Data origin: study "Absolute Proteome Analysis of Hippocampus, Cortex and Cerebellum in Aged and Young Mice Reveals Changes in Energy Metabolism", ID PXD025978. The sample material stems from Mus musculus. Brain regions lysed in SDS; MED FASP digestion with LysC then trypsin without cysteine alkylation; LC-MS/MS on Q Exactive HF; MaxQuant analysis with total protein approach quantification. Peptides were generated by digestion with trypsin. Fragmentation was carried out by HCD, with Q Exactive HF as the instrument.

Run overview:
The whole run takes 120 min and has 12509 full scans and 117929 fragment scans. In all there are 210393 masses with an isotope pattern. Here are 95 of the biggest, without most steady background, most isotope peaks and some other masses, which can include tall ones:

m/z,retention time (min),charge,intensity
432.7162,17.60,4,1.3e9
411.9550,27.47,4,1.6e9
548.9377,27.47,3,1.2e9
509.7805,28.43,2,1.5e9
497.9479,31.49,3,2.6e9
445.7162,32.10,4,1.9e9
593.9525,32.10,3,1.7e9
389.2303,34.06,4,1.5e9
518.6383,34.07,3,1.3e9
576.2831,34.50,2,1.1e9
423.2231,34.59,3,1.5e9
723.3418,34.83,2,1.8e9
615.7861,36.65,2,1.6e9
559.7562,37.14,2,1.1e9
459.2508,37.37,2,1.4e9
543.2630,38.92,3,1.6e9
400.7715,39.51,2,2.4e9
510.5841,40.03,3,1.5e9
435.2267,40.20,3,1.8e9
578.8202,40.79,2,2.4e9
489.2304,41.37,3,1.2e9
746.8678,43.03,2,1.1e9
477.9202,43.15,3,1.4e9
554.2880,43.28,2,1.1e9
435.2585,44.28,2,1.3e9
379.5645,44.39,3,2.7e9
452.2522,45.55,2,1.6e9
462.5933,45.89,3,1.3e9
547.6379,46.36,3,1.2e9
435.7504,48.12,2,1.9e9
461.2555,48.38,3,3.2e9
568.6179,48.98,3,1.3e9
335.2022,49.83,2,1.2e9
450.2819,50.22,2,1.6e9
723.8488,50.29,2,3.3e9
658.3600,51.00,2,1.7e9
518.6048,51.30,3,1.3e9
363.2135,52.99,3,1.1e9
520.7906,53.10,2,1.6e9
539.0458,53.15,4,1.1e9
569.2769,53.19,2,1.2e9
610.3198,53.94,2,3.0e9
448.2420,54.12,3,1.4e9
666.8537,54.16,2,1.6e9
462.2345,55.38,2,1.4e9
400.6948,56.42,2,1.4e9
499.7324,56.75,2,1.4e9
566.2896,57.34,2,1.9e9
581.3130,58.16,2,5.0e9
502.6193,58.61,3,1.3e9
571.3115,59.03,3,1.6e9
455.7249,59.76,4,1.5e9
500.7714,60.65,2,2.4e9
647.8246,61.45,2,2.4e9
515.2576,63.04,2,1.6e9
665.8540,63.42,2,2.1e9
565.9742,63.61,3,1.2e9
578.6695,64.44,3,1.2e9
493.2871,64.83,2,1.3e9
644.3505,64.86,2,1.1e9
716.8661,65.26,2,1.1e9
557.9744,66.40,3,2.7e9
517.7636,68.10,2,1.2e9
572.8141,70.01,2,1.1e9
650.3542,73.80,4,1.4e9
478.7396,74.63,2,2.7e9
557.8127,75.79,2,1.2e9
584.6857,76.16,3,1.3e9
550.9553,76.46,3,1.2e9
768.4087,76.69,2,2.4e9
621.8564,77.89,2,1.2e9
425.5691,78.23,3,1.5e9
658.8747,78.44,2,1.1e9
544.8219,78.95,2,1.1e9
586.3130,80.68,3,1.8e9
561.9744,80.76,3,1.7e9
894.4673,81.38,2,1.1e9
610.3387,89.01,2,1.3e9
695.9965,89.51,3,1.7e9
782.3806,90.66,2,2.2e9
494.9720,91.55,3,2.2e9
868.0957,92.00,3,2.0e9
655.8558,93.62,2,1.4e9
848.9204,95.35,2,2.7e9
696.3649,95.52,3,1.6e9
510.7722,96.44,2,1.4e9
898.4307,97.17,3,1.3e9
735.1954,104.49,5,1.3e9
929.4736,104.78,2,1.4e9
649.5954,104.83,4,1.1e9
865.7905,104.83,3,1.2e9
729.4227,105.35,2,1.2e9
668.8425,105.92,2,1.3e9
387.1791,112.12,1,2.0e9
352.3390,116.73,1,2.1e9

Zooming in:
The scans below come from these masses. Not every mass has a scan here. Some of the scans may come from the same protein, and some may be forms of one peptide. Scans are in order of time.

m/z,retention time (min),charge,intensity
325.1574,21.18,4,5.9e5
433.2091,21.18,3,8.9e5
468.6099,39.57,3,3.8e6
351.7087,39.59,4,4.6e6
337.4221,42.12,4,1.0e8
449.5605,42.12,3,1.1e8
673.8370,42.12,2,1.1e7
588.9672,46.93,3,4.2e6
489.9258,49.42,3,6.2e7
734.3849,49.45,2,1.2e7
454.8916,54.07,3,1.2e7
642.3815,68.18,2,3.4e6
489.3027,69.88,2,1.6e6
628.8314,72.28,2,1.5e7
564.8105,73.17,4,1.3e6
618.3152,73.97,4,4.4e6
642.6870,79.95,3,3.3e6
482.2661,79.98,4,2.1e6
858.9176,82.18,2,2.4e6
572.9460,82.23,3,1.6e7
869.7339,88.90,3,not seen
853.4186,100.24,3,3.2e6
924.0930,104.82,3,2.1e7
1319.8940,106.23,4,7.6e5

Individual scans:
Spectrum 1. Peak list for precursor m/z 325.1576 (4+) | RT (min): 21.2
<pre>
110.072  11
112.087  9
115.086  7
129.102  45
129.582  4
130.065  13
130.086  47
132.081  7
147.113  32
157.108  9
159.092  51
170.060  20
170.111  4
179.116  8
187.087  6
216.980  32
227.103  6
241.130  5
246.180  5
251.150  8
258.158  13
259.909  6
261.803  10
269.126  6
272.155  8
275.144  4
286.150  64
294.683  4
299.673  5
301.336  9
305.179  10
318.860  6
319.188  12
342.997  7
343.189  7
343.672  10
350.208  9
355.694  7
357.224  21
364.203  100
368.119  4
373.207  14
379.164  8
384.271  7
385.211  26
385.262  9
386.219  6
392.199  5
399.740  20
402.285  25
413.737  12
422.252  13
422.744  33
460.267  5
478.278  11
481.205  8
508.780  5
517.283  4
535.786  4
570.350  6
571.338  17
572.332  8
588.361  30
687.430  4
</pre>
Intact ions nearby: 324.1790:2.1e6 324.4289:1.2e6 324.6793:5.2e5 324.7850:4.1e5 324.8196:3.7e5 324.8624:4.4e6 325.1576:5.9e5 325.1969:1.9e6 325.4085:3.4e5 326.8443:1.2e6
Call: WVNDPHRMDK
ID confidence: probable
Assignments: {"110.07": "imm H", "112.09": "imm R-NH3", "129.10": "y1-H2O", "130.09": "y1-NH3", "147.11": "y1", "159.09": "imm W", "258.16": "a2", "261.80": "y6 3+", "275.14": "y4 2+", "343.67": "y5 2+", "392.20": "y6 2+"}

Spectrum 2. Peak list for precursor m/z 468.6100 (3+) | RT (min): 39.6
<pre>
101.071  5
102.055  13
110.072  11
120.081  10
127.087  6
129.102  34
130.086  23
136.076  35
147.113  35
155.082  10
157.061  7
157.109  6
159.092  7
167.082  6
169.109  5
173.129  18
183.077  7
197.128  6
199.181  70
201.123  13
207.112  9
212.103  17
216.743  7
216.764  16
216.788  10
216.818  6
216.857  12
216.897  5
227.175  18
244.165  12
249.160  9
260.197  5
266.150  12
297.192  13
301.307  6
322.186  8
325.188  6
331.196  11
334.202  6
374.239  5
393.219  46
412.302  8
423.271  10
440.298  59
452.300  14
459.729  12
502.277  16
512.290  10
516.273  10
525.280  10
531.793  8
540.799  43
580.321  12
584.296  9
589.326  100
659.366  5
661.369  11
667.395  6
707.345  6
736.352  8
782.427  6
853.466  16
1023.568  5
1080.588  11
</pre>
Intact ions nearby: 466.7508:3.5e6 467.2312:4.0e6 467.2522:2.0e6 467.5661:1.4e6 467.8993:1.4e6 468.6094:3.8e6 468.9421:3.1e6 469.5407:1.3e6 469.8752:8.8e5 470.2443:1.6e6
Call: IIPGGIADRHGGLK
ID confidence: secure
Assignments: {"110.07": "imm H", "127.09": "internal-PG-CO", "129.10": "y1-H2O", "130.09": "y1-NH3", "147.11": "y1", "155.08": "internal-PG", "199.18": "a2", "212.10": "internal-PGG", "227.18": "b2", "260.20": "y2", "325.19": "internal-IPGG", "334.20": "y6 2+", "374.24": "y4", "393.22": "y12 3+", "512.29": "y10 2+", "531.79": "y11-H2O 2+", "540.80": "y11 2+", "580.32": "y12-H2O 2+", "589.33": "y12 2+", "667.40": "y6", "782.43": "y7", "853.47": "y8", "1023.57": "y10", "1080.59": "y11"}

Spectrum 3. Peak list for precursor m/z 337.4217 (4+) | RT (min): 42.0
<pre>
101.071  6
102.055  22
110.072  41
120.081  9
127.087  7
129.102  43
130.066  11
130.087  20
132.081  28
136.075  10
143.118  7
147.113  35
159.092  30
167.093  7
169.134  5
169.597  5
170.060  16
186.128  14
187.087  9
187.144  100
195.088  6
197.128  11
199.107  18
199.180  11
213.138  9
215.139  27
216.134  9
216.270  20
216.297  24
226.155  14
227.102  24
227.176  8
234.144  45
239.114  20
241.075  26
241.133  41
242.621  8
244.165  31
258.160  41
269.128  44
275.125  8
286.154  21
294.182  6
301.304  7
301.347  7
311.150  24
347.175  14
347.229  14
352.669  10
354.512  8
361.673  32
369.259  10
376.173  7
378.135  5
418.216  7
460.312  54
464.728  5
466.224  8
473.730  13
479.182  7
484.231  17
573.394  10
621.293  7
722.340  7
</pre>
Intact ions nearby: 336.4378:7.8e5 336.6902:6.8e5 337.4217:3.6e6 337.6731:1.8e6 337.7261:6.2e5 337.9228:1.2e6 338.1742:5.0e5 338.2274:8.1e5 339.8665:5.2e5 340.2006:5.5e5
Call: WVPEITHHCPK
ID confidence: secure
Assignments: {"102.06": "imm E", "110.07": "imm H", "129.10": "y1-H2O", "130.09": "y1-NH3", "147.11": "y1", "159.09": "imm W", "226.16": "y2-H2O", "242.62": "y4 2+", "244.17": "y2", "258.16": "a2", "286.15": "b2", "311.15": "y5 2+", "347.18": "y3", "352.67": "y6-H2O 2+", "354.51": "y9 3+", "361.67": "y6 2+", "376.17": "internal-THH", "378.14": "internal-HHC", "418.22": "y7 2+", "466.22": "y4-H2O", "473.73": "y8-H2O 2+", "479.18": "internal-THHC", "484.23": "y4", "621.29": "y5", "722.34": "y6"}

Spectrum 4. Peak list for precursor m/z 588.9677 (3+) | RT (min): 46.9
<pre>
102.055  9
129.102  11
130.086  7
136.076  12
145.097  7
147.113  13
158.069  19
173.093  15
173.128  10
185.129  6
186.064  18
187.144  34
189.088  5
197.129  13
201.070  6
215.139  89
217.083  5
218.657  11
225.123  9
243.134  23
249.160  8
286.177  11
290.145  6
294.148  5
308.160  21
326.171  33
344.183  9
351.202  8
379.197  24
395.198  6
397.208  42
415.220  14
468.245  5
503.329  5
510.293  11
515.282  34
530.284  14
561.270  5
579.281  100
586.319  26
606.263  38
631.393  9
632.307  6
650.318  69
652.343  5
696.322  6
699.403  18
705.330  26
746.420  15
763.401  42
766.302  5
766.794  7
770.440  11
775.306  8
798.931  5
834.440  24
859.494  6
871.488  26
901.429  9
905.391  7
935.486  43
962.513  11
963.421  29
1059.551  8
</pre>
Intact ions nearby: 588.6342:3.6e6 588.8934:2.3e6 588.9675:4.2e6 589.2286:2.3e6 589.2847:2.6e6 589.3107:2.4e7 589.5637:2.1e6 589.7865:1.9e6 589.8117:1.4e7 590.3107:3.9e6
Call: NRYGDVPCLDQTRVK selected as M+1
ID confidence: secure
Assignments: {"129.10": "y1-H2O", "130.09": "y1-NH3", "136.08": "imm Y", "147.11": "y1", "503.33": "y4", "530.28": "y9 2+", "606.26": "b5", "631.39": "y5", "705.33": "b6", "746.42": "y6", "859.49": "y7", "905.39": "b8", "962.51": "y8", "1059.55": "y9"}

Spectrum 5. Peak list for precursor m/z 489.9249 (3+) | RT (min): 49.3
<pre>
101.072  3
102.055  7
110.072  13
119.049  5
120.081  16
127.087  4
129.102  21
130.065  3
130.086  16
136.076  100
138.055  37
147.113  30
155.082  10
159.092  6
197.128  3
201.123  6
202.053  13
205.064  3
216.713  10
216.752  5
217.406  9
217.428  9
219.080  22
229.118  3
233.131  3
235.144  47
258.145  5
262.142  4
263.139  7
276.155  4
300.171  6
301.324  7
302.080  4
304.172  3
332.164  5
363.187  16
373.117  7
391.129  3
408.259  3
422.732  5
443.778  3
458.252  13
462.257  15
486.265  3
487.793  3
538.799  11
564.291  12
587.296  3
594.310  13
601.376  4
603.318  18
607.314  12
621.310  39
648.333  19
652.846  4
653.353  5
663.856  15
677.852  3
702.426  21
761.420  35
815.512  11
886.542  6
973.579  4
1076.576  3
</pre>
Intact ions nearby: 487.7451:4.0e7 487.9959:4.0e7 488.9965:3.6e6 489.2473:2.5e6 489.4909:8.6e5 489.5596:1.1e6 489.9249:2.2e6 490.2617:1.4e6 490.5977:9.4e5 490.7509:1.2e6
Call: YVECSALTQRGLK
ID confidence: secure
Assignments: {"101.07": "imm Q", "102.06": "imm E", "129.10": "y1-H2O", "130.09": "y1-NH3", "136.08": "imm Y", "147.11": "y1", "235.14": "a2", "263.14": "b2", "391.13": "internal-ECSA", "408.26": "y7 2+", "443.78": "y8 2+", "538.80": "y10 2+", "594.31": "y11-H2O 2+", "601.38": "y5", "603.32": "y11 2+", "652.85": "y12 2+", "653.35": "y12 2+ 13C", "702.43": "y6", "815.51": "y7", "886.54": "y8", "973.58": "y9", "1076.58": "y10"}

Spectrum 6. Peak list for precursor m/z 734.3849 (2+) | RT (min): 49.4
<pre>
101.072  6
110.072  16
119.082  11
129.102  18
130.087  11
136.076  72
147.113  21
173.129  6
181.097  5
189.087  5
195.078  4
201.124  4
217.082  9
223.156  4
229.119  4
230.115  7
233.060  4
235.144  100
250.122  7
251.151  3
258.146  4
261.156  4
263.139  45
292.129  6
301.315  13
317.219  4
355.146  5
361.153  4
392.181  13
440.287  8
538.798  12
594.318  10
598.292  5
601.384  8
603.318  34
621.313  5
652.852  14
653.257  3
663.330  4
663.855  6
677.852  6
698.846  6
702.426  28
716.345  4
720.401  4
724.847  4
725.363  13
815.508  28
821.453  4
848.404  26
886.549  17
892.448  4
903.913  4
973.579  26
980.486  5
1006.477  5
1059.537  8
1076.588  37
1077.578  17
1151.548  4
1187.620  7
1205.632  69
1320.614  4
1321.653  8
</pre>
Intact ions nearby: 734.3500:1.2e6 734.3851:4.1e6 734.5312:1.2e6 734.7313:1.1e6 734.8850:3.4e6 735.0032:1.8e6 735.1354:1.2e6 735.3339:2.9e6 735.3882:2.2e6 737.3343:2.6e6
The same neutral mass as scan 5, at another charge and at about the same time. Recurring here: that scan's y6, y7, y8, y9, y10, y10 2+, y11 2+ and y12 2+.
Call: YVECSALTQRGLK
ID confidence: secure
Assignments: {"101.07": "imm Q", "129.10": "y1-H2O", "130.09": "y1-NH3", "136.08": "imm Y", "147.11": "y1", "201.12": "internal-VE-CO", "229.12": "internal-VE", "230.12": "internal-TQ", "233.06": "internal-EC", "235.14": "a2", "263.14": "b2", "317.22": "y3", "392.18": "b3", "538.80": "y10 2+", "594.32": "y11-H2O 2+", "601.38": "y5", "603.32": "y11 2+", "652.85": "y12 2+", "653.26": "b6", "702.43": "y6", "815.51": "y7", "886.55": "y8", "973.58": "y9", "1076.59": "y10", "1151.55": "b10", "1187.62": "y11-H2O", "1205.63": "y11", "1321.65": "b12"}

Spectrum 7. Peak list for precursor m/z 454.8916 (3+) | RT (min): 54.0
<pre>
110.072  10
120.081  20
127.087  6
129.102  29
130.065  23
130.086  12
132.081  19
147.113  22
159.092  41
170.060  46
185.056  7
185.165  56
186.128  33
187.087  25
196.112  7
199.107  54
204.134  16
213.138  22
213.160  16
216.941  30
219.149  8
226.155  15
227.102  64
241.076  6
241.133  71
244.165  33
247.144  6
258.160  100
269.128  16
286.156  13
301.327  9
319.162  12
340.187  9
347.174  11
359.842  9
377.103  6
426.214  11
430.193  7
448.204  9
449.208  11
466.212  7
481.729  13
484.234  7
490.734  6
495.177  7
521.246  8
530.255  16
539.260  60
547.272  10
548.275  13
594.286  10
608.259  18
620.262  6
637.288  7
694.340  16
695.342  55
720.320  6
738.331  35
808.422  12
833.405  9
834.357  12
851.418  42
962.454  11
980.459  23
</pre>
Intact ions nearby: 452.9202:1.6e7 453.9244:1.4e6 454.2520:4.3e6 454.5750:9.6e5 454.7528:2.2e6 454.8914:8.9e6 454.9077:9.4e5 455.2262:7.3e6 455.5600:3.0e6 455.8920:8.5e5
Relative to scan 3, the neutral mass is about 16.00 Da heavier. Shared peaks include scan 3's b2, y1, y2, y3 and y4. Shifted by that mass, divided by the ion's charge: that scan's y5 to 637.29, y6 to 738.33, y7 2+ to 426.21, y9 3+ to 359.84.
Call: WVPEITH[Oxidation]HCPK
ID confidence: probable
Assignments: {"110.07": "imm H", "129.10": "y1-H2O", "130.09": "y1-NH3", "147.11": "y1", "159.09": "imm W", "226.16": "y2-H2O", "244.17": "y2", "258.16": "a2", "286.16": "b2", "340.19": "internal-PEI", "347.17": "y3", "359.84": "y9 3+", "426.21": "y7 2+", "481.73": "y8-H2O 2+", "484.23": "y4", "490.73": "y8 2+", "495.18": "internal-TH[Oxidation]HC", "530.26": "y9-H2O 2+", "539.26": "y9 2+", "594.29": "internal-PEITH[Oxidation]", "620.26": "y5-NH3", "637.29": "y5", "720.32": "y6-H2O", "738.33": "y6", "833.41": "y7-H2O", "851.42": "y7", "962.45": "y8-H2O", "980.46": "y8"}

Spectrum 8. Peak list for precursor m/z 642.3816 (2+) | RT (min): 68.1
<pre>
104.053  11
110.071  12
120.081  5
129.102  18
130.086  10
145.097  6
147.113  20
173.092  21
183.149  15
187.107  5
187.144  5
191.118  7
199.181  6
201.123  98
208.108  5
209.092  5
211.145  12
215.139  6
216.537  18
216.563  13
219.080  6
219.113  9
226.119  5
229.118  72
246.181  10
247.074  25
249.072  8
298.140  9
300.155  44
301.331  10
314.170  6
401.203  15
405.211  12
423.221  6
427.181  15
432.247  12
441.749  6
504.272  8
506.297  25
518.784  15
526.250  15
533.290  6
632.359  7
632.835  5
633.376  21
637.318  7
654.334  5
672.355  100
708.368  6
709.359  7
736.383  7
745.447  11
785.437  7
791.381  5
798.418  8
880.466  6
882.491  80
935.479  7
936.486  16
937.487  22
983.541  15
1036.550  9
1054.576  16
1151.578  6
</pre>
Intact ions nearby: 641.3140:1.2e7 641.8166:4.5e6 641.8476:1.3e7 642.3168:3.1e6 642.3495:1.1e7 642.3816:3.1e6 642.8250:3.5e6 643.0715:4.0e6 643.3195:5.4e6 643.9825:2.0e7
Call: QPLTVIVTPTSK
ID confidence: probable
Assignments: {"129.10": "y1-H2O", "130.09": "y1-NH3", "147.11": "y1", "208.11": "b2-H2O", "209.09": "b2-NH3", "226.12": "b2", "423.22": "b4-NH3", "432.25": "y4", "533.29": "y5", "632.36": "y6", "633.38": "parent-H2O 2+", "745.45": "y7"}
Another precursor seems to contribute: DIATPIPAEEVK, charge 2, m/z 641.85; its peaks: b2 229.12, y2 246.18, b3 300.16, b4 401.20, y6 672.36, y7 785.44, y8 882.49, y9 983.54, y10 1054.58

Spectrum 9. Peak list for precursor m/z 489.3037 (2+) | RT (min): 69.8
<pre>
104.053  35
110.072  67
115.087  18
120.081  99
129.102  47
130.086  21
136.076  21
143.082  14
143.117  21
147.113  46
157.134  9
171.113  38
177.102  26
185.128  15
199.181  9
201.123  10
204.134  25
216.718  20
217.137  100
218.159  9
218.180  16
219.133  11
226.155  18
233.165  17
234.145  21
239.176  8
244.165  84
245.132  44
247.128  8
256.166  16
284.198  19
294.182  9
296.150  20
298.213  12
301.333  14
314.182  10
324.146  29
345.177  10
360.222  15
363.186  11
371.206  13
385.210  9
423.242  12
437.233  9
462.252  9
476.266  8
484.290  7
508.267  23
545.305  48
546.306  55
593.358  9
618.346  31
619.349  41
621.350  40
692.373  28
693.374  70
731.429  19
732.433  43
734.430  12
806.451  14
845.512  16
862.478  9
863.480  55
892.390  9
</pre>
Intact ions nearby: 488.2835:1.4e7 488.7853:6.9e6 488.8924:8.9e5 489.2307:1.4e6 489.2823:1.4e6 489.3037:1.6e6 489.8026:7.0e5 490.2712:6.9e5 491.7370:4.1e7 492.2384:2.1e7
Call: HWIALIPK
ID confidence: probable
Assignments: {"110.07": "imm H", "129.10": "y1-H2O", "130.09": "y1-NH3", "147.11": "y1", "226.16": "y2-H2O", "244.17": "y2", "296.15": "a2", "298.21": "internal-IAL", "324.15": "b2", "371.21": "internal-WIA", "437.23": "b3", "484.29": "internal-WIAL", "508.27": "b4", "593.36": "a5", "621.35": "b5", "734.43": "b6"}

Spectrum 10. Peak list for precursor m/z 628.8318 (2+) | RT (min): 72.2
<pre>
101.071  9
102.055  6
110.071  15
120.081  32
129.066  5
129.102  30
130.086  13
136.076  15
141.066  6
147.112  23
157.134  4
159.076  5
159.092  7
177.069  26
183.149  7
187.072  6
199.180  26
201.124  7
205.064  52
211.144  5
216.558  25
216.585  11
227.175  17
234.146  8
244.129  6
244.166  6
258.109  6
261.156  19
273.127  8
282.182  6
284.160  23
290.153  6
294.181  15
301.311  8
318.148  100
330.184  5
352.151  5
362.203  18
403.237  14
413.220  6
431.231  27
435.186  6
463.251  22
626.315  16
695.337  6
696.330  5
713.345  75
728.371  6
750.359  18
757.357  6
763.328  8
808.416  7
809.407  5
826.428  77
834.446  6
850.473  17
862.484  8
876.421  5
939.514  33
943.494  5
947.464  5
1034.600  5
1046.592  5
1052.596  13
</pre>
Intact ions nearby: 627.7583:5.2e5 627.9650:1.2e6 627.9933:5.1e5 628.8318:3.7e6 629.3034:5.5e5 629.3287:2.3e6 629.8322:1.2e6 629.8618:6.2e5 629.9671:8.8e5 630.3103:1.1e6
Call: TCLLISYTTNK
ID confidence: secure
Assignments: {"129.10": "y1-H2O", "130.09": "y1-NH3", "136.08": "imm Y", "147.11": "y1", "177.07": "a2", "199.18": "internal-LL-CO", "201.12": "internal-IS", "205.06": "b2", "227.18": "internal-LL", "244.13": "y2-NH3", "261.16": "y2", "290.15": "a3", "318.15": "b3", "330.18": "internal-CLL", "352.15": "internal-SYT", "362.20": "y3", "403.24": "a4", "413.22": "b4-H2O", "431.23": "b4", "463.25": "y4", "626.32": "y5", "695.34": "y6-H2O", "713.35": "y6", "808.42": "y7-H2O", "809.41": "y7-NH3", "826.43": "y7", "939.51": "y8", "1052.60": "y9"}

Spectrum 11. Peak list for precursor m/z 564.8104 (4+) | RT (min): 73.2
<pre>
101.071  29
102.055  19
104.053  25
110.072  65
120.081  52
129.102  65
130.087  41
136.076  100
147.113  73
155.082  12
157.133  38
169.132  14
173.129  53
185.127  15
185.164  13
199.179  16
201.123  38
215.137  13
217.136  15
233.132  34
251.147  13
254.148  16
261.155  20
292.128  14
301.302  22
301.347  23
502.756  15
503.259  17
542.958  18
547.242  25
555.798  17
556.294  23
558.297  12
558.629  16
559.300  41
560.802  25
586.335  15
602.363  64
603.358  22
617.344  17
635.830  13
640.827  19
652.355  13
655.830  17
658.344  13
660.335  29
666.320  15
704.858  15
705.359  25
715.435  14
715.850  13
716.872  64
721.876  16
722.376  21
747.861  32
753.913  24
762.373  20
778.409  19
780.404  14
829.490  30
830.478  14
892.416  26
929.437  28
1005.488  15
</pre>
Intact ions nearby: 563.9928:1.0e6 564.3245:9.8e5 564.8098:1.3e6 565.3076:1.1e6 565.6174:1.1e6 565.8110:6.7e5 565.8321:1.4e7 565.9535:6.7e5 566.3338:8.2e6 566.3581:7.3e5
Call: QATPREPELLYQNIAERVK selected as M+1
ID confidence: probable
Assignments: {"101.07": "a1", "102.06": "imm E", "129.10": "y1-H2O", "130.09": "y1-NH3", "136.08": "imm Y", "147.11": "y1", "502.76": "b9-H2O 2+", "503.26": "b9-NH3 2+", "559.30": "b10-H2O 2+", "560.80": "y9 2+", "602.36": "y5", "617.34": "y10 2+", "640.83": "b11-H2O 2+", "652.36": "y16 3+", "666.32": "b6-NH3", "704.86": "b12-H2O 2+", "705.36": "b12-NH3 2+", "715.44": "y6", "722.38": "internal-PREPEL", "762.37": "b13-NH3 2+", "778.41": "y13-NH3 2+", "780.40": "b7", "829.49": "y7", "892.42": "b8-NH3", "1005.49": "b9-NH3"}

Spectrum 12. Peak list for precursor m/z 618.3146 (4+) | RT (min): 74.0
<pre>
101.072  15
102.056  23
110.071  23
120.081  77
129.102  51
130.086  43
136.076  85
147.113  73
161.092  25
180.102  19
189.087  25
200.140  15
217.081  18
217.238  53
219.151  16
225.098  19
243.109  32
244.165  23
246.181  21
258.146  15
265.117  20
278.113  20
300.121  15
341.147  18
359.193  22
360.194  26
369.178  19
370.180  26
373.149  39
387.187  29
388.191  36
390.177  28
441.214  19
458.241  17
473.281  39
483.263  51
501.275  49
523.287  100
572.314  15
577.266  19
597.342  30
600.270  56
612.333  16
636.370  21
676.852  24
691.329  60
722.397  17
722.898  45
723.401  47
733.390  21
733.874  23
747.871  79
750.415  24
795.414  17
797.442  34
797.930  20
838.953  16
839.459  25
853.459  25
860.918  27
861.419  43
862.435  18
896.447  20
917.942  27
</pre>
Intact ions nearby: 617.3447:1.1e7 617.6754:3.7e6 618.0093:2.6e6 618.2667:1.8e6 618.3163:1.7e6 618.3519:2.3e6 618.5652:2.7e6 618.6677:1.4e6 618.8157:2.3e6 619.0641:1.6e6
Call: TSEVTQHLPRECLPENLGGYVK
ID confidence: probable
Assignments: {"101.07": "imm Q", "102.06": "imm E", "110.07": "imm H", "129.10": "y1-H2O", "130.09": "y1-NH3", "136.08": "imm Y", "147.11": "y1", "161.09": "a2", "189.09": "b2", "246.18": "y2", "278.11": "internal-GGY", "300.12": "b3-H2O", "341.15": "internal-PEN", "523.29": "y5", "636.37": "y6", "691.33": "b12 2+", "733.39": "y7-NH3", "747.87": "b13 2+", "750.42": "y7", "860.92": "b15 2+", "861.42": "b15 2+ 13C", "862.44": "y8-NH3", "896.45": "b8", "917.94": "b16 2+"}

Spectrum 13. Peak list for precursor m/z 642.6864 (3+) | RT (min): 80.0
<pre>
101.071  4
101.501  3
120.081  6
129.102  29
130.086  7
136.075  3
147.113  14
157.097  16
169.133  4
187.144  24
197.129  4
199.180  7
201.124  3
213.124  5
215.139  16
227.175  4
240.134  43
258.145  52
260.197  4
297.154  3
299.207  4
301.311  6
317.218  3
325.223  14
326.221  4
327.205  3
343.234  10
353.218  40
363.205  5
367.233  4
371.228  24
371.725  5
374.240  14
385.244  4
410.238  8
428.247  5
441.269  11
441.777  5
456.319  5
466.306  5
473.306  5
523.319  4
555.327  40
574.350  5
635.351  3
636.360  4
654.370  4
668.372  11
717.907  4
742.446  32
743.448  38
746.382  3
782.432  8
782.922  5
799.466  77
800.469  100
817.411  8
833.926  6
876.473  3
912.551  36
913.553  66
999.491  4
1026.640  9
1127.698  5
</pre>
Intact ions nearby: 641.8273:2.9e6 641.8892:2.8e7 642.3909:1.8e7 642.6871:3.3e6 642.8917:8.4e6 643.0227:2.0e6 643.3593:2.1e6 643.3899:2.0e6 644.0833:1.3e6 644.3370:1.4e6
Call: RVRQLLDLDPEVECLK
ID confidence: probable
Assignments: {"101.07": "imm Q", "120.08": "b2-NH3 2+", "129.10": "y1-H2O", "130.09": "y1-NH3", "147.11": "y1", "260.20": "y2", "363.21": "y3", "441.27": "b7 2+", "555.33": "b9 2+", "668.37": "b11 2+", "717.91": "b12 2+", "782.43": "b13 2+", "817.41": "y7", "833.93": "b14 2+", "876.47": "y15-H2O 2+"}

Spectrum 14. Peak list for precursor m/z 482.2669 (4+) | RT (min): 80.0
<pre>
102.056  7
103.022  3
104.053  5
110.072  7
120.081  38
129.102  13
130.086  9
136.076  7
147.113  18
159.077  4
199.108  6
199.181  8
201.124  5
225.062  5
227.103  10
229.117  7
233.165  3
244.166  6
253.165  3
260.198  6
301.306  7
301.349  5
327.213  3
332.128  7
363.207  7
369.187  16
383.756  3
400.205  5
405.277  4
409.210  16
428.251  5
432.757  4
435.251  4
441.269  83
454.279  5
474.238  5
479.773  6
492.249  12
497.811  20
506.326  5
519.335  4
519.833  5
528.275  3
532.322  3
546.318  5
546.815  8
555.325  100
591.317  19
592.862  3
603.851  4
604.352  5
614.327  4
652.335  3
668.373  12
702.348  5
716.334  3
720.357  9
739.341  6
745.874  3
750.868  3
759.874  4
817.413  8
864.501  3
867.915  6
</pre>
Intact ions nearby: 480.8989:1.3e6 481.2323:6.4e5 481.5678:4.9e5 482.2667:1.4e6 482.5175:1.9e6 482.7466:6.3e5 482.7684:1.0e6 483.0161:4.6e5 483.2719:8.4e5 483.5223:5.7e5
Same neutral mass as scan 13, at another charge and at about the same time. Recurring here: scan 13's b7 2+, b9 2+, b11 2+, y1, y2, y3 and y7.
Call: RVRQLLDLDPEVECLK
ID confidence: secure
Assignments: {"102.06": "imm E", "120.08": "b2-NH3 2+", "129.10": "y1-H2O", "130.09": "y1-NH3", "147.11": "y1", "199.11": "internal-PE-CO", "201.12": "internal-LD-CO", "227.10": "internal-PE", "229.12": "internal-LD", "260.20": "y2", "327.21": "b5 2+", "332.13": "internal-VEC", "363.21": "y3", "383.76": "b6 2+", "400.21": "y7-H2O 2+", "409.21": "y7 2+", "432.76": "b7-NH3 2+", "441.27": "b7 2+", "474.24": "y4-H2O", "492.25": "y4", "497.81": "b8 2+", "546.32": "b9-H2O 2+", "546.82": "b9-NH3 2+", "555.33": "b9 2+", "591.32": "y5", "603.85": "b10 2+", "604.35": "b10 2+ 13C", "668.37": "b11 2+", "702.35": "y6-H2O", "720.36": "y6", "817.41": "y7", "864.50": "b7-NH3"}

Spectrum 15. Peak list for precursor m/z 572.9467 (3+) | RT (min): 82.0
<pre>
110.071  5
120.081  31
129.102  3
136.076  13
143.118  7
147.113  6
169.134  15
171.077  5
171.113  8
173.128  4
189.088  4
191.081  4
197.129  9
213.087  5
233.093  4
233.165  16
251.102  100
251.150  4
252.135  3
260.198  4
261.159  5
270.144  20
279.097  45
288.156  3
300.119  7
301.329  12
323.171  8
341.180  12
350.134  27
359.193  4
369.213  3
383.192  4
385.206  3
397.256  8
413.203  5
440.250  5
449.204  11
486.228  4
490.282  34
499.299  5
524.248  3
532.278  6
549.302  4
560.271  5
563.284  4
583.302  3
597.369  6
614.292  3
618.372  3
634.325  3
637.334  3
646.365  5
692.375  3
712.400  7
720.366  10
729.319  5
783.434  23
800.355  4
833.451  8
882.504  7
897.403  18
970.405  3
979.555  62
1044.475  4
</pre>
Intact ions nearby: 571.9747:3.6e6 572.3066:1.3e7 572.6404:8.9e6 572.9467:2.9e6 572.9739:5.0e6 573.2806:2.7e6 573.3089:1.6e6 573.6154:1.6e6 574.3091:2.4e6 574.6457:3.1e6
Call: LFPDSLFPADSEHNK
ID confidence: secure
Assignments: {"110.07": "imm H", "120.08": "imm F", "129.10": "y1-H2O", "147.11": "y1", "233.17": "a2", "261.16": "b2", "449.20": "y8 2+", "486.23": "y13 3+", "532.28": "a5", "560.27": "b5", "614.29": "y5", "729.32": "y6", "800.36": "y7", "897.40": "y8", "1044.48": "y9"}

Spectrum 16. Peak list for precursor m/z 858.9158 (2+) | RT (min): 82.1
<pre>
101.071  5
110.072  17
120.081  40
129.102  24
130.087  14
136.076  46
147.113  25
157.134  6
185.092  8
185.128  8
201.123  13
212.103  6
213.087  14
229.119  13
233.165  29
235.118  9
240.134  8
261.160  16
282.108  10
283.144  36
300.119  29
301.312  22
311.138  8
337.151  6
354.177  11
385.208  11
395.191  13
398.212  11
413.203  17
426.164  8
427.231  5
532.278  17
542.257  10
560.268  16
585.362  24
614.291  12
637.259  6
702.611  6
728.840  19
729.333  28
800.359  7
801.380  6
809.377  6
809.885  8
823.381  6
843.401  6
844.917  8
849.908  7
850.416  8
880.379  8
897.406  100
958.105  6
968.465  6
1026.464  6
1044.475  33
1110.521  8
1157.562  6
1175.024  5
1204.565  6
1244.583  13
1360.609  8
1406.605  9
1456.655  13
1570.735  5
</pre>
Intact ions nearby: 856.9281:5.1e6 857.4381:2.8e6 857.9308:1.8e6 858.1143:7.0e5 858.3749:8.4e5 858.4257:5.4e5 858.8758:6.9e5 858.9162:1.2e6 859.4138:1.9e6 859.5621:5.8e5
The same neutral mass as scan 15, at another charge and at about the same time. Shared peaks include scan 15's b2, b5, y1, y5, y7, y8 and y9.
Call: LFPDSLFPADSEHNK
ID confidence: secure
Assignments: {"110.07": "imm H", "120.08": "imm F", "129.10": "y1-H2O", "130.09": "y1-NH3", "147.11": "y1", "185.09": "internal-PD-CO", "201.12": "internal-SL", "213.09": "internal-PD", "233.17": "a2", "261.16": "b2", "282.11": "internal-PDS-H2O", "300.12": "internal-PDS", "398.21": "y3", "413.20": "internal-PDSL", "532.28": "a5", "542.26": "b5-H2O", "560.27": "b5", "614.29": "y5", "637.26": "internal-PADSEH", "728.84": "b13 2+", "800.36": "y7", "849.91": "parent-H2O 2+", "850.42": "parent-NH3 2+", "880.38": "y8-NH3", "897.41": "y8", "1026.46": "y9-H2O", "1044.48": "y9", "1157.56": "y10", "1244.58": "y11", "1456.66": "b13", "1570.74": "b14"}

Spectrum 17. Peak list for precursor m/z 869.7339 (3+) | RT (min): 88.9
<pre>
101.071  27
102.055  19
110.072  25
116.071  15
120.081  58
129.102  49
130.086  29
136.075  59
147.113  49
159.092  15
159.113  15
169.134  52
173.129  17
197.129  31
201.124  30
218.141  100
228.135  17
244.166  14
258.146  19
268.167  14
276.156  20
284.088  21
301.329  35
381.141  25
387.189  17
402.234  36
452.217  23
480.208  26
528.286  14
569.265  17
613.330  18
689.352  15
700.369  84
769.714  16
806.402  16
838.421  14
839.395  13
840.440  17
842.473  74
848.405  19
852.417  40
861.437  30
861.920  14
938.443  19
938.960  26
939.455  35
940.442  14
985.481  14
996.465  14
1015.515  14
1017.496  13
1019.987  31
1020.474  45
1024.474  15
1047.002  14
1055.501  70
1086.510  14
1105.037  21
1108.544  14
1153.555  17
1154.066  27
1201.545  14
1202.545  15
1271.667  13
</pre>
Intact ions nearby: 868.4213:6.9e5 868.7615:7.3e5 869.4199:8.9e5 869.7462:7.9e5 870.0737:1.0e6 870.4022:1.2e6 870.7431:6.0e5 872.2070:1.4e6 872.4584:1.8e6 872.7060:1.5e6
Call: EGDPVAYYRNLQDFSYGNLEEK
ID confidence: secure
Assignments: {"101.07": "imm Q", "102.06": "a1", "120.08": "imm F", "129.10": "y1-H2O", "130.09": "y1-NH3", "136.08": "imm Y", "147.11": "y1", "258.15": "y2-H2O", "268.17": "internal-PVA", "276.16": "y2", "284.09": "b3-H2O", "381.14": "b4-H2O", "387.19": "y3-H2O", "480.21": "b5-H2O", "569.27": "b6", "689.35": "y6", "848.41": "y14-NH3 2+", "852.42": "y7", "938.44": "y15 2+", "939.46": "y8", "1019.99": "y16 2+", "1047.00": "y17-NH3 2+", "1055.50": "y17 2+", "1086.51": "y9", "1105.04": "y18 2+", "1153.56": "y19 2+", "1154.07": "y19 2+ 13C", "1201.55": "y10", "1202.55": "y20-NH3 2+"}

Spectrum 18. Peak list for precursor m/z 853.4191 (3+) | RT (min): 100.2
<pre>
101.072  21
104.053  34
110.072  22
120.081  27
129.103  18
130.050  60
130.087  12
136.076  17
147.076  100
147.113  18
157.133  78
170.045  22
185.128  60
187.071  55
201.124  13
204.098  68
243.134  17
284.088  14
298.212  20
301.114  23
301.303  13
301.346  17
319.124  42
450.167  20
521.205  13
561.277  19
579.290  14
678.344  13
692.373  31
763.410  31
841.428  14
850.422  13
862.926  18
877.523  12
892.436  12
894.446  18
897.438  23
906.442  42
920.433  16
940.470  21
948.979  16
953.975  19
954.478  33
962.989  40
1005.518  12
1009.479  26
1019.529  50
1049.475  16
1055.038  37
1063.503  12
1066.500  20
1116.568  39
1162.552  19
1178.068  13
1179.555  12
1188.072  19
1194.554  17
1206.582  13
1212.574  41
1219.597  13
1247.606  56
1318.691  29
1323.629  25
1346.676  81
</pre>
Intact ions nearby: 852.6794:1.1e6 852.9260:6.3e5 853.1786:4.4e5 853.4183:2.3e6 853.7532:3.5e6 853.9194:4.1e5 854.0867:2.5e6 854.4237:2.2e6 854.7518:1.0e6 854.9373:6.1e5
Call: AILEFAEREGMVPSGHSLLAMDGQ
ID confidence: secure
Assignments: {"101.07": "imm Q", "104.05": "imm M", "110.07": "imm H", "120.08": "imm F", "130.05": "y1-NH3", "147.08": "y1", "157.13": "a2", "185.13": "b2", "187.07": "y2-NH3", "201.12": "internal-SL", "204.10": "y2", "243.13": "internal-LE", "298.21": "b3", "301.11": "y3-H2O", "319.12": "y3", "450.17": "y4", "521.21": "y5", "579.29": "internal-PSGHSL", "862.93": "b16 2+", "897.44": "b17-H2O 2+", "906.44": "b17 2+", "953.98": "b18-H2O 2+", "954.48": "b18-NH3 2+", "962.99": "b18 2+", "1019.53": "b19 2+", "1055.04": "b20 2+", "1066.50": "y20 2+", "1116.57": "b10", "1178.07": "b22 2+", "1194.55": "y12-H2O", "1206.58": "b23 2+", "1212.57": "y12", "1247.61": "b11", "1346.68": "b12"}

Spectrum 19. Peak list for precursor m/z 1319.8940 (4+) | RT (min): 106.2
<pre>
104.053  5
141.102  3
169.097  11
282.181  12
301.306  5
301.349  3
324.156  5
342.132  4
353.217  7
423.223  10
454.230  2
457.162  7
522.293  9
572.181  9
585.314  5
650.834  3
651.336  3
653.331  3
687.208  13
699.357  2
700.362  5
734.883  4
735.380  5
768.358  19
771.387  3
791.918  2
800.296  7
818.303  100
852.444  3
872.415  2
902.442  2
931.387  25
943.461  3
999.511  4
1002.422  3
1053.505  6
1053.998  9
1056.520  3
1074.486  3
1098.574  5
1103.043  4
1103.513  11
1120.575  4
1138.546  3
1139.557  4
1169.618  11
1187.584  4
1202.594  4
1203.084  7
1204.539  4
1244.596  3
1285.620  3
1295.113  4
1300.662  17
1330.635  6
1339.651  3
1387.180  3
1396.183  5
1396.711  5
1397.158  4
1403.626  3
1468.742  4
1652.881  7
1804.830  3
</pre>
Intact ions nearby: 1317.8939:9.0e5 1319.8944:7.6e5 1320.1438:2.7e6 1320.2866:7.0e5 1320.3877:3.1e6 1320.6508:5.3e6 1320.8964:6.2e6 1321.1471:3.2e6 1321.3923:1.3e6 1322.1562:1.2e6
Call: unknown

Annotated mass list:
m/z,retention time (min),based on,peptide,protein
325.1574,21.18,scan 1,WVNDPHRMDK,Golph3
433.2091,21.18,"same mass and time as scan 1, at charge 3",WVNDPHRMDK,Golph3
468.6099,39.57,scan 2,IIPGGIADRHGGLK,Lin7c
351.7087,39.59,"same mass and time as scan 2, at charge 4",IIPGGIADRHGGLK,Lin7c
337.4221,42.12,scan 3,WVPEITHHCPK,Cdc42 (or a close relative)
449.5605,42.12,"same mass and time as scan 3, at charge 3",WVPEITHHCPK,Cdc42 (or a close relative)
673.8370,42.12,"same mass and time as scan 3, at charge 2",WVPEITHHCPK,Cdc42 (or a close relative)
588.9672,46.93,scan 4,NRYGDVPCLDQTRVK selected as M+1,Ptpn9
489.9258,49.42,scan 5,YVECSALTQRGLK,Cdc42
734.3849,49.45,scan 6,YVECSALTQRGLK,Cdc42
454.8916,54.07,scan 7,WVPEITH[Oxidation]HCPK,Cdc42 (or a close relative)
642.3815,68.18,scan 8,QPLTVIVTPTSK,Itch
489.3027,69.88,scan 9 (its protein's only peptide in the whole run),HWIALIPK,Rnf150 (rests on one peptide)
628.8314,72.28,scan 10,TCLLISYTTNK,Cdc42 (or a close relative)
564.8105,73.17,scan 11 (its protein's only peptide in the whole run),QATPREPELLYQNIAERVK selected as M+1,Slitrk2 (rests on one peptide)
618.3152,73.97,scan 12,TSEVTQHLPRECLPENLGGYVK,Ptpn9
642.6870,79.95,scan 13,RVRQLLDLDPEVECLK,Golph3
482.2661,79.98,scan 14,RVRQLLDLDPEVECLK,Golph3
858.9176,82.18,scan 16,LFPDSLFPADSEHNK,Mapk10
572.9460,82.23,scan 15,LFPDSLFPADSEHNK,Mapk10
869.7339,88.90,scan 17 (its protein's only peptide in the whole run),EGDPVAYYRNLQDFSYGNLEEK,Slitrk2 (rests on one peptide)
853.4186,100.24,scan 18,AILEFAEREGMVPSGHSLLAMDGQ,Ptpn9
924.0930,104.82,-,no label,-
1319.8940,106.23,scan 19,no label,-

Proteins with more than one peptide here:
- Scans 1, 13 and 14: 2 peptides of Golgi phosphoprotein 3 (Golph3, Q9CRA5). These scans cover residues 225-234 and 267-282 of its 298 residues.
- Scans 3, 5, 6, 7 and 10: 3 peptides of Isoform 1 of Cell division control protein 42 homolog (Cdc42, P60766-1). These scans cover residues 17-27, 97-107 and 154-166 of its 191 residues. 2 of the peptides could also come from a close relative.
- Scans 4, 12 and 18: 3 peptides of Tyrosine-protein phosphatase non-receptor type 9 (Ptpn9, O35239). These scans cover residues 219-240, 331-345 and 570-593 of its 593 residues.
- Scans 11 and 17: 2 peptides of SLIT and NTRK-like protein 2 (Slitrk2, Q810C0). These scans cover residues 706-727 and 747-765 of its 846 residues.